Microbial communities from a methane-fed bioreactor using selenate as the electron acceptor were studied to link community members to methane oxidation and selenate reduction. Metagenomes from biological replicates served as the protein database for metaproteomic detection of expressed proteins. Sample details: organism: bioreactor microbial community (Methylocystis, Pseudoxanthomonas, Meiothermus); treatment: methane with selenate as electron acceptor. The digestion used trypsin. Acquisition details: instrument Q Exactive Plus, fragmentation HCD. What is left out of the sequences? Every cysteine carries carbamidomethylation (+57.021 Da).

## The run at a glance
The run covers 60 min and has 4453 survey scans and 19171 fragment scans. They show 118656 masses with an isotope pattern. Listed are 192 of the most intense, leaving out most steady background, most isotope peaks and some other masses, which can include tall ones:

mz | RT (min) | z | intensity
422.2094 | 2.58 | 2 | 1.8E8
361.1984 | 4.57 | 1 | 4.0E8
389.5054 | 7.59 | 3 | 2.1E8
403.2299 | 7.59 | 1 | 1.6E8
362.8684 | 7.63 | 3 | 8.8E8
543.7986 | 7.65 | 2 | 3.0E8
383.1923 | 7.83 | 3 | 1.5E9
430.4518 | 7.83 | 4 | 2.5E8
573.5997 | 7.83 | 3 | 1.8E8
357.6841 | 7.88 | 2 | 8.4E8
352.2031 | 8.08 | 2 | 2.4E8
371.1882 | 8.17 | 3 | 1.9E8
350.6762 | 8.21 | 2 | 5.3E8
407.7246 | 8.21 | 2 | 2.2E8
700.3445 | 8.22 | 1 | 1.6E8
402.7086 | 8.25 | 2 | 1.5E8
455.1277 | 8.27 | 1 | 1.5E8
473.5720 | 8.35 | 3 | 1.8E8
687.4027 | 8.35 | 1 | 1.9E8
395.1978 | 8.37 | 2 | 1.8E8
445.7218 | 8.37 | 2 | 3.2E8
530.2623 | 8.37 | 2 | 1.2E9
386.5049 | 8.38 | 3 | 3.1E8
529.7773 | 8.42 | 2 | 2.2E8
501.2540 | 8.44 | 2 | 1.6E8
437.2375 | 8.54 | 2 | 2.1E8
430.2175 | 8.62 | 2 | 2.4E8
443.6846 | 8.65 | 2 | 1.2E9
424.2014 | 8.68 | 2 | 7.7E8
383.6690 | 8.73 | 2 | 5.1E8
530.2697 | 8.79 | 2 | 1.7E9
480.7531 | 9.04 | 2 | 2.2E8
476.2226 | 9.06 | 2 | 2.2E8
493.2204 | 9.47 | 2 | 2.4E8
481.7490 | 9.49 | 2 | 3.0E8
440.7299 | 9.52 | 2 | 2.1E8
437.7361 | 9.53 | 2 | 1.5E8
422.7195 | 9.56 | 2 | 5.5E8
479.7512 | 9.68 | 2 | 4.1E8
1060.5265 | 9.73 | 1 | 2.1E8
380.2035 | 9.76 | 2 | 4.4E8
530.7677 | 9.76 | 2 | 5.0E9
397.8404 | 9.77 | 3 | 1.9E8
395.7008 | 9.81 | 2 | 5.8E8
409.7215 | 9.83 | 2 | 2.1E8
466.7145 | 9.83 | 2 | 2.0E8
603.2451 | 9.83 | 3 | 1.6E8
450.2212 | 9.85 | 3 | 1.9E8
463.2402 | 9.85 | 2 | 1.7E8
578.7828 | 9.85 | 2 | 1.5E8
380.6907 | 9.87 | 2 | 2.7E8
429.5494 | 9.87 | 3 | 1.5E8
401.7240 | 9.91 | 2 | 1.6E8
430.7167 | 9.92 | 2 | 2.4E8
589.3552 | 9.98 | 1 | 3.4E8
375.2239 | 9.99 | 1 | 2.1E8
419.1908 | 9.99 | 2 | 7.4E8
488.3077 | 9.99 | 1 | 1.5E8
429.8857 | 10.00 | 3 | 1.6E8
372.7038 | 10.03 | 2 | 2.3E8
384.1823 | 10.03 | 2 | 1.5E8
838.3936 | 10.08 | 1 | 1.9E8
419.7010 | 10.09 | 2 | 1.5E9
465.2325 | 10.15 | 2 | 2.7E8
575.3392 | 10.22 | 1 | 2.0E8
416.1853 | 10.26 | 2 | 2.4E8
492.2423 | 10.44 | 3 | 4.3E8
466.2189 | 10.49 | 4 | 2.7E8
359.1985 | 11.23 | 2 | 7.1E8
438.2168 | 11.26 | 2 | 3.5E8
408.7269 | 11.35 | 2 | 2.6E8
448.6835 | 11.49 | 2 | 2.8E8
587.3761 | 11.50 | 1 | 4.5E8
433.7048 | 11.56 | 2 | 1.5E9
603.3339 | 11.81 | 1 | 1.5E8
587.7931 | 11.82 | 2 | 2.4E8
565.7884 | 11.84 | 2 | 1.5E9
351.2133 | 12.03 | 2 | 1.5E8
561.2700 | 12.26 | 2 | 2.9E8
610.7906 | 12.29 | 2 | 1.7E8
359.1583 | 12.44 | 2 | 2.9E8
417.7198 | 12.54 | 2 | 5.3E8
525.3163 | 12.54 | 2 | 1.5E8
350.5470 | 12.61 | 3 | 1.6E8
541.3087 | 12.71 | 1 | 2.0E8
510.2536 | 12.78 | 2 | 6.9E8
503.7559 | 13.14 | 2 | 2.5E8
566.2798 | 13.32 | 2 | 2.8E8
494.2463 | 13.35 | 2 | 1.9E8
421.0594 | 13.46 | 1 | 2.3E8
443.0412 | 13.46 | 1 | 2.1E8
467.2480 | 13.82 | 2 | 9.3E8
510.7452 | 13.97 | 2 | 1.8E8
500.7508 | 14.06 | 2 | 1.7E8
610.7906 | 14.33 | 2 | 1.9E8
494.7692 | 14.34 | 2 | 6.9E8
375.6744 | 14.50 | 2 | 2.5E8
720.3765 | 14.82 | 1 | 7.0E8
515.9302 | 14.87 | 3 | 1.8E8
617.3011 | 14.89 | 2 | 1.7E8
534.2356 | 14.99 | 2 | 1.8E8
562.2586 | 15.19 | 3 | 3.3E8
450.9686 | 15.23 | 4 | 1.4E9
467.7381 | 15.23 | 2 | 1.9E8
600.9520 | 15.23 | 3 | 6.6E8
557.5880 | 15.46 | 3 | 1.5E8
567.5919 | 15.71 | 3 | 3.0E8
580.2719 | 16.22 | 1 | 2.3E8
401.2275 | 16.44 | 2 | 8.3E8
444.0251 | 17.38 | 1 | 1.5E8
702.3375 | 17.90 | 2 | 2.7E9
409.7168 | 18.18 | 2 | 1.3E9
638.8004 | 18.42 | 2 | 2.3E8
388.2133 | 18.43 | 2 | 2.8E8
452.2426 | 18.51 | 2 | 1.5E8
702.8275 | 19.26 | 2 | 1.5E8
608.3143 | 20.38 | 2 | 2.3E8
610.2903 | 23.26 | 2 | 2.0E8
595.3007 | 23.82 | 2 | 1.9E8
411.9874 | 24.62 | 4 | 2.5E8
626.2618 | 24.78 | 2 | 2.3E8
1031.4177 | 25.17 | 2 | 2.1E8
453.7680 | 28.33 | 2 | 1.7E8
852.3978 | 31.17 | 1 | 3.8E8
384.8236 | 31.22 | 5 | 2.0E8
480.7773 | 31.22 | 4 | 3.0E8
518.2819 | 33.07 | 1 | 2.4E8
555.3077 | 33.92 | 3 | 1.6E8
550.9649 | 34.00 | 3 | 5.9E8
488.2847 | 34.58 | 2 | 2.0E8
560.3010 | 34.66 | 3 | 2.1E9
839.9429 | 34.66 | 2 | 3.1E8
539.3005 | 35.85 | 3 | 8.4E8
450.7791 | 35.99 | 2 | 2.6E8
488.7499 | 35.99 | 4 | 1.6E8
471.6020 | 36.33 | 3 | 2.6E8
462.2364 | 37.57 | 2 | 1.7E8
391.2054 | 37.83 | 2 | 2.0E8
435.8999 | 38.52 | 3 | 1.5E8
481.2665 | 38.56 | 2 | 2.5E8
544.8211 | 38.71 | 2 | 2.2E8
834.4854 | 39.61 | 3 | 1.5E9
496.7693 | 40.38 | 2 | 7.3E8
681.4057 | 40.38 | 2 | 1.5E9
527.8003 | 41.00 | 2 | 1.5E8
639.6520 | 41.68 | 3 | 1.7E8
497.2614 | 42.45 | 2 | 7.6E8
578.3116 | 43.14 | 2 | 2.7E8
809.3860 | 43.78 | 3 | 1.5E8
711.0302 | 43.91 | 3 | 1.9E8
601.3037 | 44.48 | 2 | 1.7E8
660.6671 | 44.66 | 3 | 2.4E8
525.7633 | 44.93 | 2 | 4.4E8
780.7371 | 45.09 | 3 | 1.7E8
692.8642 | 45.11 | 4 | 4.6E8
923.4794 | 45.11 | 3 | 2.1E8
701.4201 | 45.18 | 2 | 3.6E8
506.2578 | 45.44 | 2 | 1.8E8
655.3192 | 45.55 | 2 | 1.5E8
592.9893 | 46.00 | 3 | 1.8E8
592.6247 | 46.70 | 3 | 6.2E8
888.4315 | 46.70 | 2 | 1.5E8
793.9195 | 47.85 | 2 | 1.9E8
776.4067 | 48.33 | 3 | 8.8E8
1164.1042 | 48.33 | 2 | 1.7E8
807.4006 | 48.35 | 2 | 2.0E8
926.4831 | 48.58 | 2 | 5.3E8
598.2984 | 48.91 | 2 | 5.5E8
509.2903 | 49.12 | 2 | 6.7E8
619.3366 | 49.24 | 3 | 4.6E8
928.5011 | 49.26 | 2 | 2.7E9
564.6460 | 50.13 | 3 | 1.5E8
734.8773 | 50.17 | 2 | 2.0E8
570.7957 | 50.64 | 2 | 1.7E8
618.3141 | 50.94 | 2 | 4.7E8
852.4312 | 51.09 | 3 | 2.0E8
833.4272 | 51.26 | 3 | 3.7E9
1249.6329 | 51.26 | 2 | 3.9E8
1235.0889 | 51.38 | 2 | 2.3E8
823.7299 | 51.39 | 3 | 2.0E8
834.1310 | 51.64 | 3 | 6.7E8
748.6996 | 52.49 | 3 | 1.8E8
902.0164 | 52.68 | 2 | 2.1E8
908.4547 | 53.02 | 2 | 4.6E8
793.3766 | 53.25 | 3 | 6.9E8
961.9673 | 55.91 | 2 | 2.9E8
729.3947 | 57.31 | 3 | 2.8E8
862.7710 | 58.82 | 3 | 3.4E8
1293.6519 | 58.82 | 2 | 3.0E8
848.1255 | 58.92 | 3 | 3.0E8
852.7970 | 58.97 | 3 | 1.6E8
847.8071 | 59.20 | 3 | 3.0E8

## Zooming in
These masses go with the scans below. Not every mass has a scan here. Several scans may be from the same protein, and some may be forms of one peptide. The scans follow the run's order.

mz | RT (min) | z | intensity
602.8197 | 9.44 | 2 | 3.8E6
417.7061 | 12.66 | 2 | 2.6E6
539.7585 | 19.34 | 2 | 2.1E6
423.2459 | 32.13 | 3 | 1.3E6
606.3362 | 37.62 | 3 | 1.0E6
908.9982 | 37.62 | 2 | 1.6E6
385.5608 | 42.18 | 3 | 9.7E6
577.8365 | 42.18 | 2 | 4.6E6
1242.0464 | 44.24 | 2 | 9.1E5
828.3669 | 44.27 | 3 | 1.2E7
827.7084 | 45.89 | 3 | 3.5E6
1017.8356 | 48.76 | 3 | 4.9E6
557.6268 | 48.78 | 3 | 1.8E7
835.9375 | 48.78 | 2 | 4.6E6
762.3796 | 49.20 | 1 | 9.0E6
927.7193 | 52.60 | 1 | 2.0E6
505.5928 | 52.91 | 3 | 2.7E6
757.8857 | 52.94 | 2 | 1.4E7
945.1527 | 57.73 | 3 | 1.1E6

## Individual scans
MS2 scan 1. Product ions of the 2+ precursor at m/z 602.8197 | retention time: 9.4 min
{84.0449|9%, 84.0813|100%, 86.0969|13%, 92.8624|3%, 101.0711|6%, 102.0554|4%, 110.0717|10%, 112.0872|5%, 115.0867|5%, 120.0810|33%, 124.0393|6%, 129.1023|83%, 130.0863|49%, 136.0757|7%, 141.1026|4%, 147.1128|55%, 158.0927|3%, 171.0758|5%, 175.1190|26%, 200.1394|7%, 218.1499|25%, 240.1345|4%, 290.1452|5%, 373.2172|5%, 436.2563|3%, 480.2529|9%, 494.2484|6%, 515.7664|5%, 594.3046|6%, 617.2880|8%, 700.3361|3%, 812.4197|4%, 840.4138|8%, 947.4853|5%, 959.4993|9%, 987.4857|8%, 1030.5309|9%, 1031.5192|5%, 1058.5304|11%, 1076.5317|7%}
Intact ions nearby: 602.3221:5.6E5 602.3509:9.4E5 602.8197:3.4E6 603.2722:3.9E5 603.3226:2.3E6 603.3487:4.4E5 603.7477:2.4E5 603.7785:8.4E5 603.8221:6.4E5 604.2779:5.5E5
Annotation: -
Peptide: none found

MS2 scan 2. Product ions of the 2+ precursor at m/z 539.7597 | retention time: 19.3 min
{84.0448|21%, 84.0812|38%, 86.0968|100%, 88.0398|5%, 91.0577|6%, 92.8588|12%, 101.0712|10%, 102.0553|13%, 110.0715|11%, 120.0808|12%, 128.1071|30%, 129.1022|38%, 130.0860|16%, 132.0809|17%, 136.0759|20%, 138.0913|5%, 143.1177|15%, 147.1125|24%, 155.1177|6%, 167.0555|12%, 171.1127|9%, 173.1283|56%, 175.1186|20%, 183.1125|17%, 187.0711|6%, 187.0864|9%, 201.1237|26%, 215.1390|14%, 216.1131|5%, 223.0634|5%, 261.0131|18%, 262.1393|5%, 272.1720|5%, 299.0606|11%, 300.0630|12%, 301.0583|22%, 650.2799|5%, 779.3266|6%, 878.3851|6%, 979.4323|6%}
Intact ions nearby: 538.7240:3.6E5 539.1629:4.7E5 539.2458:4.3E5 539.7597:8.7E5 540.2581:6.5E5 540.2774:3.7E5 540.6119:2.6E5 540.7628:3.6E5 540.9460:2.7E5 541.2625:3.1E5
Annotation:
m/z 86.0968: imm. L/I
m/z 173.1283: a(2)
m/z 84.0812: imm. K-NH3
m/z 129.1022: y(1)-H2O
m/z 201.1237: b(2)
m/z 147.1125: y(1)
m/z 84.0448: imm. E-H2O
m/z 183.1125: b(2)-H2O
m/z 130.0860: y(1)-NH3
m/z 102.0553: imm. E
m/z 979.4323: y(8)
m/z 878.3851: y(7)
m/z 779.3266: y(6)
m/z 88.0398: imm. D
m/z 650.2799: y(5)
m/z 262.1393: y(2)
Peptide: VTVEDCIDK (0.95)

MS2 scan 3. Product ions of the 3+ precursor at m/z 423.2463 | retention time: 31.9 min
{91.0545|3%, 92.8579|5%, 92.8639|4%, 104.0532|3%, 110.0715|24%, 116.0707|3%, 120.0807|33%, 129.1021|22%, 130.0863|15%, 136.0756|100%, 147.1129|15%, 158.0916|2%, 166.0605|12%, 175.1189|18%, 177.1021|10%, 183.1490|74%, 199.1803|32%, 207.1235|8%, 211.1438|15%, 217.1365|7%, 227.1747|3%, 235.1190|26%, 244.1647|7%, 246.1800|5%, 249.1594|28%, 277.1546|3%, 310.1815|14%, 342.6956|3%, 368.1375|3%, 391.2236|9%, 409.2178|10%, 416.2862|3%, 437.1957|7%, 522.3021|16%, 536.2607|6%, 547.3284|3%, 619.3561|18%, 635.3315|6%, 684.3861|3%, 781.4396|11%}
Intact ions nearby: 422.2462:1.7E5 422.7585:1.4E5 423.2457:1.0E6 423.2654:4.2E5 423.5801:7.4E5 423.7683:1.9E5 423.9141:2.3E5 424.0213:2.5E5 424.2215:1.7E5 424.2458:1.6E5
Annotation:
m/z 136.0756: imm. Y
m/z 249.1594: a(2)
m/z 110.0715: imm. H
m/z 129.1021: y(1)-H2O
m/z 130.0863: y(1)-NH3
m/z 147.1129: y(1)
m/z 781.4396: y(7)
m/z 391.2236: y(7)(2+)
m/z 437.1957: int. PHMA
m/z 635.3315: int. PHMAVV
m/z 536.2607: int. PHMAV
m/z 246.1800: y(2)
m/z 104.0532: imm. M
m/z 342.6956: y(6)(2+)
m/z 547.3284: y(5)
m/z 684.3861: y(6)
m/z 277.1546: b(2)
m/z 416.2862: y(4)
Peptide: IYPLPHMAVVK (0.99)

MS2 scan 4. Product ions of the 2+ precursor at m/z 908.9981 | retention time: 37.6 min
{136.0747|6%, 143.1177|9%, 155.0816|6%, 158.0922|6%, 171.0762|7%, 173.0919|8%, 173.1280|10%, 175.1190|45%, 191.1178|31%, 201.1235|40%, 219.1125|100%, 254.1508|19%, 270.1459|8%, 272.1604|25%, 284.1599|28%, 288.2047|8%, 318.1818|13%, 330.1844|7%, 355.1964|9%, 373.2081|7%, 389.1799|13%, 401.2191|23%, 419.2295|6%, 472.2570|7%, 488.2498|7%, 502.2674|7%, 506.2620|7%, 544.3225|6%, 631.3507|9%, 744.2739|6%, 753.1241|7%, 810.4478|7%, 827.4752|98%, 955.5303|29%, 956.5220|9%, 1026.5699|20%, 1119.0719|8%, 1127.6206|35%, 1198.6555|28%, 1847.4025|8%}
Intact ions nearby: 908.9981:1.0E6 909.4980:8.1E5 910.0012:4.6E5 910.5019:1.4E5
Annotation:
m/z 219.1125: b(2)
m/z 827.4752: y(8)
m/z 175.1190: y(1)
m/z 201.1235: int. VT
m/z 1127.6206: y(11)
m/z 191.1178: a(2)
m/z 955.5303: y(9)
m/z 284.1599: int. PVS
m/z 1198.6555: y(12)
m/z 272.1604: int. AVT
m/z 401.2191: b(4)-H2O
m/z 1026.5699: y(10)
m/z 254.1508: int. AVT-H2O
m/z 318.1818: b(3)
m/z 173.1280: int. VT-CO
m/z 631.3507: y(6)
m/z 288.2047: y(2)
m/z 173.0919: int. AT
m/z 506.2620: b(5)
m/z 810.4478: y(8)-NH3
m/z 373.2081: int. TSLA
m/z 488.2498: b(5)-H2O
m/z 419.2295: b(4)
m/z 155.0816: int. AT-H2O
m/z 544.3225: y(5)
m/z 158.0922: y(1)-NH3
Peptide: FAVTSLATAQPVSGAQIR (0.99)

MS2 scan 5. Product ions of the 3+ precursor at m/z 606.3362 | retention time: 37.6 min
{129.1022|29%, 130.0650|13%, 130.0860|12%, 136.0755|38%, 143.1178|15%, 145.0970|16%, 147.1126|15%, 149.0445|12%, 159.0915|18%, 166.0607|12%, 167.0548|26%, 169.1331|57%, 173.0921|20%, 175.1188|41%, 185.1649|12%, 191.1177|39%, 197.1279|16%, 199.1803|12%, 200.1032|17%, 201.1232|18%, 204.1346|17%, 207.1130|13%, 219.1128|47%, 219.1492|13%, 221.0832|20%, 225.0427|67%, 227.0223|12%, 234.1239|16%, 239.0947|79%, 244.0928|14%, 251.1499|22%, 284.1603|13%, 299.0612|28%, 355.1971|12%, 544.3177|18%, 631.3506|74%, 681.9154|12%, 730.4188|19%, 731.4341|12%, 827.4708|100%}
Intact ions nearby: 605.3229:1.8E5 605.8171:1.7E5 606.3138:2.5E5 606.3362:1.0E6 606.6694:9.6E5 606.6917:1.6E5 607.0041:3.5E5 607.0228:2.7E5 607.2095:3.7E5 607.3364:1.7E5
Same neutral mass as scan 4, at another charge and at about the same time. Recurring here: that scan's b(2), y(1), y(5), y(6) and y(8).
Annotation:
m/z 827.4708: y(8)
m/z 631.3506: y(6)
m/z 219.1128: b(2)
m/z 175.1188: y(1)
m/z 191.1177: a(2)
m/z 730.4188: y(7)
m/z 544.3177: y(5)
m/z 284.1603: int. PVS
Peptide: FAVTSLATAQPVSGAQIR (0.90)

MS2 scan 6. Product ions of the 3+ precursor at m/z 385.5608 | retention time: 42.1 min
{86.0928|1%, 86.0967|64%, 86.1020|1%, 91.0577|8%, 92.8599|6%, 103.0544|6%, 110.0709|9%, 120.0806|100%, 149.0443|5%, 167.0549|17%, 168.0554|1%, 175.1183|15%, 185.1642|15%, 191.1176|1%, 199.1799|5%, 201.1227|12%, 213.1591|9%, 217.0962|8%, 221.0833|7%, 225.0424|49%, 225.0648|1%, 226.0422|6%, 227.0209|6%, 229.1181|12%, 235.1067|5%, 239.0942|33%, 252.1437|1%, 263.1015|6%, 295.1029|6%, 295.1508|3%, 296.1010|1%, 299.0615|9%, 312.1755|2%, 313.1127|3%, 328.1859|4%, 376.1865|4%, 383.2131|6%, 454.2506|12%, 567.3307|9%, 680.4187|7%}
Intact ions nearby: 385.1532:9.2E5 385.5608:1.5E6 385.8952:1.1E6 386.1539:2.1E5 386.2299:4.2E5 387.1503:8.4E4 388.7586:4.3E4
Annotation:
m/z 120.0806: imm. F
m/z 86.0967: imm. L/I
m/z 185.1642: int. LV-CO
m/z 175.1183: y(1)
m/z 201.1227: int. DL-CO
m/z 454.2506: y(4)
m/z 229.1181: int. DL
m/z 213.1591: int. LV
m/z 567.3307: y(5)
m/z 110.0709: imm. H
m/z 680.4187: y(6)
m/z 263.1015: b(2)
m/z 383.2131: y(3)
m/z 235.1067: a(2)
m/z 376.1865: b(3)
m/z 328.1859: int. DLV
m/z 295.1508: y(2)-NH3
m/z 312.1755: y(2)
Peptide: FDLVLLAAHR (0.99)

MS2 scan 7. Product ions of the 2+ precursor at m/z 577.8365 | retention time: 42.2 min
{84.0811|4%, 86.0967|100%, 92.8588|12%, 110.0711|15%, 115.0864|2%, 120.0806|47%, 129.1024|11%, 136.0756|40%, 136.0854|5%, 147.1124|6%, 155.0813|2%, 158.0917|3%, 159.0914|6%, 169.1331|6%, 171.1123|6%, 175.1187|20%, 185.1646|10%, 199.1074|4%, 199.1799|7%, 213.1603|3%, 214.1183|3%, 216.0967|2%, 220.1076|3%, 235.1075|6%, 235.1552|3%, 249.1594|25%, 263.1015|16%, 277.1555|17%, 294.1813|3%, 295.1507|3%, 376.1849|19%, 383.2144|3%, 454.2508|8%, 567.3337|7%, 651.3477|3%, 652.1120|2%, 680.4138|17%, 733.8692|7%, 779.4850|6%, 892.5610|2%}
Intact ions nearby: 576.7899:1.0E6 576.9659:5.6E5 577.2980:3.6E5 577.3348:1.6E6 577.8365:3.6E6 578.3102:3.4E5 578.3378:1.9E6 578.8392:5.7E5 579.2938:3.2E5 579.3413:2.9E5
The same neutral mass as scan 6, in a different charge state and at about the same time. Shared peaks include scan 6's b(2), b(3), y(1), y(3), y(4), y(5) and y(6).
Annotation:
m/z 86.0967: imm. L/I
m/z 120.0806: imm. F
m/z 175.1187: y(1)
m/z 376.1849: b(3)
m/z 680.4138: y(6)
m/z 263.1015: b(2)
m/z 110.0711: imm. H
m/z 185.1646: int. LV-CO
m/z 454.2508: y(4)
m/z 567.3337: y(5)
m/z 235.1075: a(2)
m/z 779.4850: y(7)
m/z 158.0917: y(1)-NH3
m/z 295.1507: y(2)-NH3
m/z 383.2144: y(3)
m/z 213.1603: int. LV
m/z 892.5610: y(8)
Peptide: FDLVLLAAHR (0.99)

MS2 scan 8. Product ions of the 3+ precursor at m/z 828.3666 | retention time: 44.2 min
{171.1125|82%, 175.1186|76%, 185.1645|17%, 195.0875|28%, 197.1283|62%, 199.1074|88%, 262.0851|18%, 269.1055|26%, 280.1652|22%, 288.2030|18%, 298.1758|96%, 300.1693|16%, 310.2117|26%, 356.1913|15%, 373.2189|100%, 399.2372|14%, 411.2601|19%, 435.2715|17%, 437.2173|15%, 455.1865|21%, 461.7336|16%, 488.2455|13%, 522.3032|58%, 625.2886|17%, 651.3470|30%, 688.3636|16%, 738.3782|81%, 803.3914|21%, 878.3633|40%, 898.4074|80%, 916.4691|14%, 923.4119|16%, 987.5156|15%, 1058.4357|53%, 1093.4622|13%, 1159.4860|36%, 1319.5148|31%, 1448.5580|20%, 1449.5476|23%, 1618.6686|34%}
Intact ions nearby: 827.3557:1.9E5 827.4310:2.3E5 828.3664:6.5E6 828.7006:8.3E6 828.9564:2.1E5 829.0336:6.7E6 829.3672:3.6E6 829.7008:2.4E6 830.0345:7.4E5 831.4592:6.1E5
Annotation:
m/z 298.1758: b(3)
m/z 199.1074: b(2)
m/z 171.1125: a(2)
m/z 738.3782: y(6)
m/z 898.4074: y(7)
m/z 175.1186: y(1)
m/z 197.1283: int. PV
m/z 522.3032: y(4)
m/z 1058.4357: y(8)
m/z 878.3633: y(14)(2+)
m/z 1159.4860: y(9)
m/z 1618.6686: y(13)
m/z 1319.5148: y(10)
m/z 651.3470: y(5)
m/z 195.0875: int. HG
m/z 310.2117: int. PVI
m/z 269.1055: int. MH
m/z 280.1652: b(3)-H2O
m/z 455.1865: int. WMH
m/z 1448.5580: y(11)
m/z 411.2601: b(4)
m/z 262.0851: int. CT
m/z 288.2030: y(2)
m/z 435.2715: y(3)
m/z 300.1693: int. IW
m/z 461.7336: b(8)(2+)
m/z 437.2173: int. HGLE
m/z 399.2372: int. VIW
m/z 1093.4622: y(17)(2+)
Peptide: TPVIWMHGLECTCCSESFIR (0.99)

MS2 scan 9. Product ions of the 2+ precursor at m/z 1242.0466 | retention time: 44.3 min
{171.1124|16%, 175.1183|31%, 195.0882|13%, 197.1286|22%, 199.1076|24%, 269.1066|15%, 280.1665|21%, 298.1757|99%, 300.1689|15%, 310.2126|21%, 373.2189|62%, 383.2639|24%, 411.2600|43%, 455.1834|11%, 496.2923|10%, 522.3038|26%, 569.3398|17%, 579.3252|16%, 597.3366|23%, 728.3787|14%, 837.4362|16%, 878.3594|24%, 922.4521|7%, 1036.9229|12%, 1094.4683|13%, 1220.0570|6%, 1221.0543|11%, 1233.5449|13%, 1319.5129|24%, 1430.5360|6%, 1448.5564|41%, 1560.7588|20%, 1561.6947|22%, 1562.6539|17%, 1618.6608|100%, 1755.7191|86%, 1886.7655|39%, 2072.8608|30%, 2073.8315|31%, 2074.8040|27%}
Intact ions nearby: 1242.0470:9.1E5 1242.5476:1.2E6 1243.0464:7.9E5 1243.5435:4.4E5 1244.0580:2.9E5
Same neutral mass as scan 8, in a different charge state and at about the same time. Shared peaks include that scan's b(3), b(4), y(1), y(4), y(10), y(11), y(13) and y(14)(2+).
Annotation:
m/z 1618.6608: y(13)
m/z 298.1757: b(3)
m/z 1755.7191: y(14)
m/z 411.2600: b(4)
m/z 1448.5564: y(11)
m/z 1886.7655: y(15)
m/z 175.1183: y(1)
m/z 522.3038: y(4)
m/z 1319.5129: y(10)
m/z 383.2639: a(4)
m/z 199.1076: b(2)
m/z 878.3594: y(14)(2+)
m/z 597.3366: b(5)
m/z 197.1286: int. PV
m/z 310.2126: int. PVI
m/z 280.1665: b(3)-H2O
m/z 569.3398: a(5)
m/z 171.1124: a(2)
m/z 579.3252: b(5)-H2O
m/z 300.1689: int. IW
m/z 269.1066: int. MH
m/z 728.3787: b(6)
m/z 195.0882: int. HG
m/z 1233.5449: p-NH3(2+)
m/z 1036.9229: y(16)(2+)
m/z 455.1834: int. WMH
m/z 496.2923: int. PVIW
m/z 922.4521: b(8)
m/z 1430.5360: y(11)-H2O
Peptide: TPVIWMHGLECTCCSESFIR (0.99)

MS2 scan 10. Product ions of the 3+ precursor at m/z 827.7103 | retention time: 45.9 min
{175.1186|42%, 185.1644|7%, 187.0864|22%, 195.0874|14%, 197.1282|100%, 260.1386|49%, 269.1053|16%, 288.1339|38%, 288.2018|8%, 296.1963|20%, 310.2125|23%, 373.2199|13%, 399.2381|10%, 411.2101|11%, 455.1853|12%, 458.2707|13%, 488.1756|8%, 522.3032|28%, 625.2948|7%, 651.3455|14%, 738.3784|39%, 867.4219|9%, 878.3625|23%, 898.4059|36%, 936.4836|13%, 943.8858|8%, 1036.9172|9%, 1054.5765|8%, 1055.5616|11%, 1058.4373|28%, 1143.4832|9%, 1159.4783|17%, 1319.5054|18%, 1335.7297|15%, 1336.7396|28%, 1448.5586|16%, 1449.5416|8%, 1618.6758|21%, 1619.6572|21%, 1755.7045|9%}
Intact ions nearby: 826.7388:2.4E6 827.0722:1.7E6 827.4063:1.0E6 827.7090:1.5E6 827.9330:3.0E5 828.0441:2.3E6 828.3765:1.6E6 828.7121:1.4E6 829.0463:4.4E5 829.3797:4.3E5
Annotation:
m/z 197.1282: b(2)
m/z 175.1186: y(1)
m/z 738.3784: y(6)
m/z 898.4059: y(7)
m/z 522.3032: y(4)
m/z 1058.4373: y(8)
m/z 878.3625: y(14)(2+)
m/z 310.2125: int. PVI
m/z 1618.6758: y(13)
m/z 296.1963: b(3)
m/z 1319.5054: y(10)
m/z 1159.4783: y(9)
m/z 269.1053: int. MH
m/z 1448.5586: y(11)
m/z 651.3455: y(5)
m/z 195.0874: int. HG
m/z 455.1853: int. WMH
m/z 399.2381: int. VIW
m/z 1755.7045: y(14)
m/z 1036.9172: y(16)(2+)
m/z 288.2018: y(2)
m/z 943.8858: y(15)(2+)
Peptide: VPVIWMHGLECTCCSESFIR (0.99)

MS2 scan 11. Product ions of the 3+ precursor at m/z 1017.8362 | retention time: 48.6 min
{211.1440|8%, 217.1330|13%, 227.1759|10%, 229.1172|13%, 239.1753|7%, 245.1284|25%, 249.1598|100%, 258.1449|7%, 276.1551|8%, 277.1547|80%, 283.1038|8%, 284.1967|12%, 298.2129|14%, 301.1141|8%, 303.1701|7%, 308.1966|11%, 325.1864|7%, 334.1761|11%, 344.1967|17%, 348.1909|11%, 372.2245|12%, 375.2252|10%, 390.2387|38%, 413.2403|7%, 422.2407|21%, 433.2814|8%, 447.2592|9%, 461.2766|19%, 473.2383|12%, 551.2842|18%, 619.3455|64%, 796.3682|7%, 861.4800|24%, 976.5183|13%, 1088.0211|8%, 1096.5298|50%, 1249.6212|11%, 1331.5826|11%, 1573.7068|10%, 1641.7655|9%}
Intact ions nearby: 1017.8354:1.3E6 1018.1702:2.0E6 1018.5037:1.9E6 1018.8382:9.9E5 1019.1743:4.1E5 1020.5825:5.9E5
Annotation:
m/z 249.1598: a(2)
m/z 277.1547: b(2)
m/z 619.3455: y(5)
m/z 1096.5298: y(20)(2+)
m/z 390.2387: b(3)
m/z 245.1284: int. PF
m/z 861.4800: y(8)
m/z 422.2407: y(8)-H2O(2+)
m/z 461.2766: b(4)
m/z 551.2842: int. PPLNE
m/z 344.1967: int. PFV
m/z 298.2129: int. ILA
m/z 217.1330: int. PF-CO
m/z 229.1172: int. VE
m/z 976.5183: y(9)
m/z 284.1967: int. LAV
m/z 473.2383: int. PFVE
m/z 372.2245: b(3)-H2O
m/z 1249.6212: y(11)
m/z 308.1966: int. PPL
m/z 375.2252: y(3)
m/z 227.1759: int. IL
m/z 1641.7655: y(15)
m/z 433.2814: a(4)
m/z 211.1440: int. PL
m/z 283.1038: int. EGN-H2O
m/z 276.1551: y(2)
m/z 301.1141: int. EGN
m/z 1088.0211: y(20)-NH3(2+)
m/z 258.1449: y(2)-H2O
m/z 325.1864: int. PLN
m/z 413.2403: int. LAVE
Peptide: YILAVEGNPPLNEGGMFCIDGGKPFVEK (0.90)

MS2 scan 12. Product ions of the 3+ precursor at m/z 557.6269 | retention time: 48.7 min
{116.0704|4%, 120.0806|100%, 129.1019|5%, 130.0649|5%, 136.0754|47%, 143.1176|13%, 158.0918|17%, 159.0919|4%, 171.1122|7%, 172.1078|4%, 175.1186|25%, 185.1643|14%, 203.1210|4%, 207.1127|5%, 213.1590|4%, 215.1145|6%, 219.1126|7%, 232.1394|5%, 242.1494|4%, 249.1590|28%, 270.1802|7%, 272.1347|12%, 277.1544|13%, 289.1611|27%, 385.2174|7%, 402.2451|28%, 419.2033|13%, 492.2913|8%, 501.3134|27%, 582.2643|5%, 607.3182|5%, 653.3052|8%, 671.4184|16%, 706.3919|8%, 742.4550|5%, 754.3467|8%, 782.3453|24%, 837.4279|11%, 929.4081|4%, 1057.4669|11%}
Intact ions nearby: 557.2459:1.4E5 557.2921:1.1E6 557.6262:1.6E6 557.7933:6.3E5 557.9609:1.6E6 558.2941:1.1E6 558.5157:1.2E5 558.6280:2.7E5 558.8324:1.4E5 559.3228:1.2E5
Annotation:
m/z 120.0806: imm. F
m/z 136.0754: imm. Y
m/z 402.2451: y(4)
m/z 501.3134: y(5)
m/z 289.1611: y(3)
m/z 175.1186: y(1)
m/z 782.3453: b(6)
m/z 158.0918: y(1)-NH3
m/z 671.4184: y(7)
m/z 185.1643: int. IV-CO
m/z 143.1176: int. GI-CO
m/z 419.2033: b(3)
m/z 272.1347: y(3)-NH3
m/z 1057.4669: b(9)
m/z 754.3467: a(6)
m/z 653.3052: b(5)
m/z 219.1126: int. FA
m/z 270.1802: int. GIV
m/z 171.1122: int. GI
m/z 385.2174: y(4)-NH3
m/z 215.1145: y(2)-NH3
m/z 742.4550: y(8)
m/z 232.1394: y(2)
m/z 582.2643: b(4)
m/z 929.4081: b(7)
m/z 213.1590: int. IV
m/z 242.1494: int. AGI
Peptide: RFDYAEFAGIVIGGR (0.99)

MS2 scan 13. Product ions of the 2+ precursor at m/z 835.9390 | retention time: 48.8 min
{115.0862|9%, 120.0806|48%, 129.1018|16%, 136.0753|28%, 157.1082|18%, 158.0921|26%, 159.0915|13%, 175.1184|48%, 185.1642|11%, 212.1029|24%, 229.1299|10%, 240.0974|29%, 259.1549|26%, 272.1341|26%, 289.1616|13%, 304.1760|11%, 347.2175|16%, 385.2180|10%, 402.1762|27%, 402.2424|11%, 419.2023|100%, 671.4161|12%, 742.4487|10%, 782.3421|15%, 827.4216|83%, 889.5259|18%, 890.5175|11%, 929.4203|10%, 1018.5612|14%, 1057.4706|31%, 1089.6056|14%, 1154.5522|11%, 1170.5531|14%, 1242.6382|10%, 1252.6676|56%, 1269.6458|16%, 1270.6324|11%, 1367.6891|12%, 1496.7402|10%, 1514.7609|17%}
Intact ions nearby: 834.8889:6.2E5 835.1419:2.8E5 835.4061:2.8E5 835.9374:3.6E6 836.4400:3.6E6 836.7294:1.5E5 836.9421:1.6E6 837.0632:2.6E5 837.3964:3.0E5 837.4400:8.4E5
Same neutral mass as scan 12, in a different charge state and at about the same time. Recurring here: scan 12's b(6), b(7), b(9), y(1), y(3), y(4), y(7) and y(8).
Annotation:
m/z 419.2023: b(3)
m/z 827.4216: p-NH3(2+)
m/z 1252.6676: y(12)
m/z 175.1184: y(1)
m/z 120.0806: imm. F
m/z 1057.4706: b(9)
m/z 136.0753: imm. Y
m/z 402.1762: b(3)-NH3
m/z 272.1341: y(3)-NH3
m/z 158.0921: y(1)-NH3
m/z 889.5259: y(9)
m/z 157.1082: y(1)-H2O
m/z 1514.7609: y(14)
m/z 782.3421: b(6)
m/z 1089.6056: y(11)
m/z 1170.5531: b(10)
m/z 1018.5612: y(10)
m/z 289.1616: y(3)
m/z 671.4161: y(7)
m/z 1367.6891: y(13)
m/z 304.1760: b(2)
m/z 402.2424: y(4)
m/z 385.2180: y(4)-NH3
m/z 1496.7402: b(14)
m/z 742.4487: y(8)
m/z 929.4203: b(7)
Peptide: RFDYAEFAGIVIGGR (0.99)

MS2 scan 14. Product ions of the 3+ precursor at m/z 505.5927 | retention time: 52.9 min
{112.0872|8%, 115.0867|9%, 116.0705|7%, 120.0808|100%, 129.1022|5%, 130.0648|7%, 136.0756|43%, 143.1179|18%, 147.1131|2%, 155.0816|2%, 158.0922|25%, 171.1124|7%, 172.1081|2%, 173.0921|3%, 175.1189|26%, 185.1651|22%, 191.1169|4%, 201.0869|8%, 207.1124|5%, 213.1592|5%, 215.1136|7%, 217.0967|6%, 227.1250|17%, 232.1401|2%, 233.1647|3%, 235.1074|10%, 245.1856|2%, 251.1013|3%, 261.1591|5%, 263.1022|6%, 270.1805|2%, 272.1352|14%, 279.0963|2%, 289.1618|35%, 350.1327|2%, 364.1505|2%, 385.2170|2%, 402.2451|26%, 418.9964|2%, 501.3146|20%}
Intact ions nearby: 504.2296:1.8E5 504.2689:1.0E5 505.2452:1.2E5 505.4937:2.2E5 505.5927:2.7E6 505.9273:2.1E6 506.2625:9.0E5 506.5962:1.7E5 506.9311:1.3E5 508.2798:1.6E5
Against scan 12, the neutral mass is about 156.10 Da lighter. Recurring here: scan 12's y(1), y(2), y(3), y(4) and y(5). Moved by the same mass: scan 12's b(3) to 263.1022 (b(2) here).
Annotation:
m/z 120.0808: imm. F
m/z 136.0756: imm. Y
m/z 289.1618: y(3)
m/z 175.1189: y(1)
m/z 402.2451: y(4)
m/z 158.0922: y(1)-NH3
m/z 185.1651: int. IV-CO
m/z 501.3146: y(5)
m/z 143.1179: int. GI-CO
m/z 272.1352: y(3)-NH3
m/z 235.1074: a(2)
m/z 112.0872: imm. R-NH3
m/z 201.0869: int. AE
m/z 171.1124: int. GI
m/z 215.1136: y(2)-NH3
m/z 263.1022: b(2)
m/z 213.1592: int. IV
m/z 251.1013: int. DY-CO
m/z 173.0921: int. AE-CO
m/z 364.1505: int. YAE
m/z 232.1401: y(2)
m/z 350.1327: int. DYA
m/z 279.0963: int. DY
m/z 385.2170: y(4)-NH3
m/z 270.1805: int. GIV
Peptide: FDYAEFAGIVIGGR (0.90)

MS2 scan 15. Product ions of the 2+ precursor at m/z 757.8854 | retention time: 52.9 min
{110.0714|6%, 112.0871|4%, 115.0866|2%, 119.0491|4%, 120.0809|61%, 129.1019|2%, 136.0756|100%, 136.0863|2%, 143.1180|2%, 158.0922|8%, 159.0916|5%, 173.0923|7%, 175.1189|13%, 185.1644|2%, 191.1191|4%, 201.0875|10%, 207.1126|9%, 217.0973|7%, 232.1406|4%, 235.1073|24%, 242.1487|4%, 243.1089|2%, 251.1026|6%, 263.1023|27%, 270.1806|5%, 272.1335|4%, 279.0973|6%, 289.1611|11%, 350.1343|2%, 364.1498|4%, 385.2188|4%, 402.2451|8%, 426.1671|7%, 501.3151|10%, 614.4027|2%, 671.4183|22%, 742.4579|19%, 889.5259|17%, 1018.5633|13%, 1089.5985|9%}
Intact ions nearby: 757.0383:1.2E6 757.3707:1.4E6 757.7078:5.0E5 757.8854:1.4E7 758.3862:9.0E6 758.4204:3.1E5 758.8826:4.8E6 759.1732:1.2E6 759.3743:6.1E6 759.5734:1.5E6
Same neutral mass as scan 14, in a different charge state and at about the same time. The peaks in common include scan 14's b(2), y(1), y(2), y(3), y(4) and y(5).
Annotation:
m/z 136.0756: imm. Y
m/z 120.0809: imm. F
m/z 263.1023: b(2)
m/z 235.1073: a(2)
m/z 671.4183: y(7)
m/z 742.4579: y(8)
m/z 889.5259: y(9)
m/z 175.1189: y(1)
m/z 1018.5633: y(10)
m/z 289.1611: y(3)
m/z 201.0875: int. AE
m/z 501.3151: y(5)
m/z 1089.5985: y(11)
m/z 158.0922: y(1)-NH3
m/z 402.2451: y(4)
m/z 426.1671: b(3)
m/z 173.0923: int. AE-CO
m/z 251.1026: int. DY-CO
m/z 279.0973: int. DY
m/z 270.1806: int. GIV
m/z 272.1335: y(3)-NH3
m/z 364.1498: int. YAE
m/z 385.2188: y(4)-NH3
m/z 242.1487: int. AGI
m/z 232.1406: y(2)
m/z 112.0871: imm. R-NH3
m/z 614.4027: y(6)
m/z 350.1343: int. DYA
Peptide: FDYAEFAGIVIGGR (0.99)

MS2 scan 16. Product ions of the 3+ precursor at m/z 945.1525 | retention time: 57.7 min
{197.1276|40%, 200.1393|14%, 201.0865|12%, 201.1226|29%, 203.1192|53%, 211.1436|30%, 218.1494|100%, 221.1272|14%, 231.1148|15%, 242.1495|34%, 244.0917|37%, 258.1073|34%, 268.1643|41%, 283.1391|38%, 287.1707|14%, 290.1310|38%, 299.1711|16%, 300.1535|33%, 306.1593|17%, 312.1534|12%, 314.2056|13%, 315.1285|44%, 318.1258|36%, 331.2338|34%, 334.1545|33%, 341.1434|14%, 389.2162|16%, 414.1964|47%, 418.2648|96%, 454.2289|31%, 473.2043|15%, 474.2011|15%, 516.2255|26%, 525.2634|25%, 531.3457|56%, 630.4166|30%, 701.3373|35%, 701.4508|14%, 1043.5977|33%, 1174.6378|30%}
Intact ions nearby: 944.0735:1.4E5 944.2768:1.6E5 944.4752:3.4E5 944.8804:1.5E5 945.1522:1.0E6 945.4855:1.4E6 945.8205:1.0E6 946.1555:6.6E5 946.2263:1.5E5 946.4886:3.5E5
Annotation:
m/z 218.1494: y(2)
m/z 418.2648: y(4)
m/z 531.3457: y(5)
m/z 414.1964: int. VDQA
m/z 315.1285: int. DQA
m/z 244.0917: int. DAG
m/z 242.1495: int. LAG
m/z 331.2338: y(3)
m/z 258.1073: int. AGE
m/z 1043.5977: y(10)
m/z 630.4166: y(6)
m/z 1174.6378: y(11)
m/z 201.1226: b(2)
m/z 299.1711: int. QAV
m/z 474.2011: int. MVDQ
m/z 701.4508: y(7)
m/z 200.1393: y(2)-H2O
m/z 314.2056: y(3)-NH3
Peptide: LSDDAGKPLAGEATFWMVDQAVLSLAK (0.90)

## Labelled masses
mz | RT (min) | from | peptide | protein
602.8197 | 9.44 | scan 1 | unknown | -
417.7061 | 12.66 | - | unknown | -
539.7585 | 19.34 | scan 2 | VTVEDCIDK | rpoZ
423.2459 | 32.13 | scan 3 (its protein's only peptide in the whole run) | IYPLPHMAVVK | Fumarate reductase iron-sulfur subunit (A0ABX6EEP7) (rests on one peptide)
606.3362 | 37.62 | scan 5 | FAVTSLATAQPVSGAQIR | Alpha-2-macroglobulin (A0A9W6GWH2)
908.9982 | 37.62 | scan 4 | FAVTSLATAQPVSGAQIR | Alpha-2-macroglobulin (A0A9W6GWH2)
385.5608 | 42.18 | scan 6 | FDLVLLAAHR | rpoZ
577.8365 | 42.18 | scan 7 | FDLVLLAAHR | rpoZ
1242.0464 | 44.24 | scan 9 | TPVIWMHGLECTCCSESFIR | a variant or close relative of Uptake hydrogenase small subunit (A0A9W6GTK1)
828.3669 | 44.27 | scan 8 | TPVIWMHGLECTCCSESFIR | a variant or close relative of Uptake hydrogenase small subunit (A0A9W6GTK1)
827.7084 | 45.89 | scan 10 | VPVIWMHGLECTCCSESFIR | Uptake hydrogenase small subunit (A0A9W6GTK1)
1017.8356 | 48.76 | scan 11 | YILAVEGNPPLNEGGMFCIDGGKPFVEK | Uptake hydrogenase small subunit (A0A9W6GTK1)
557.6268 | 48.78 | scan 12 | RFDYAEFAGIVIGGR | C-type cytochrome, methanol metabolism-related (A0ABX6EP56)
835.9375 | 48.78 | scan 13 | RFDYAEFAGIVIGGR | C-type cytochrome, methanol metabolism-related (A0ABX6EP56)
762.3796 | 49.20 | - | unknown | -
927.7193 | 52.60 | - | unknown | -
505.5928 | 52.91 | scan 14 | FDYAEFAGIVIGGR | C-type cytochrome, methanol metabolism-related (A0ABX6EP56)
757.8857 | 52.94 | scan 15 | FDYAEFAGIVIGGR | C-type cytochrome, methanol metabolism-related (A0ABX6EP56)
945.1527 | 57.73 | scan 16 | LSDDAGKPLAGEATFWMVDQAVLSLAK | a variant or close relative of Alpha-2-macroglobulin (A0A9W6GWH2)

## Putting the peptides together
- Scans 2, 6 and 7: 2 peptides of DNA-directed RNA polymerase subunit omega (rpoZ, A0A9W6LT04, Methylocystis echinoides). These scans cover residues 4-12 and 17-26 of its 129 residues.
- Scans 4, 5 and 16: 2 peptides of Alpha-2-macroglobulin (LMG27198_31420, A0A9W6GWH2, Methylocystis echinoides) or of its close relatives.
- Scans 8, 9, 10 and 11: 3 peptides of Uptake hydrogenase small subunit (hupA_2, A0A9W6GTK1, Methylocystis echinoides) or of its close relatives.
- Scans 12, 13, 14 and 15: 2 peptides of C-type cytochrome, methanol metabolism-related (F7D13_10895, A0ABX6EP56, Methylocystis rosea). These scans cover residues 80-94 of its 155 residues.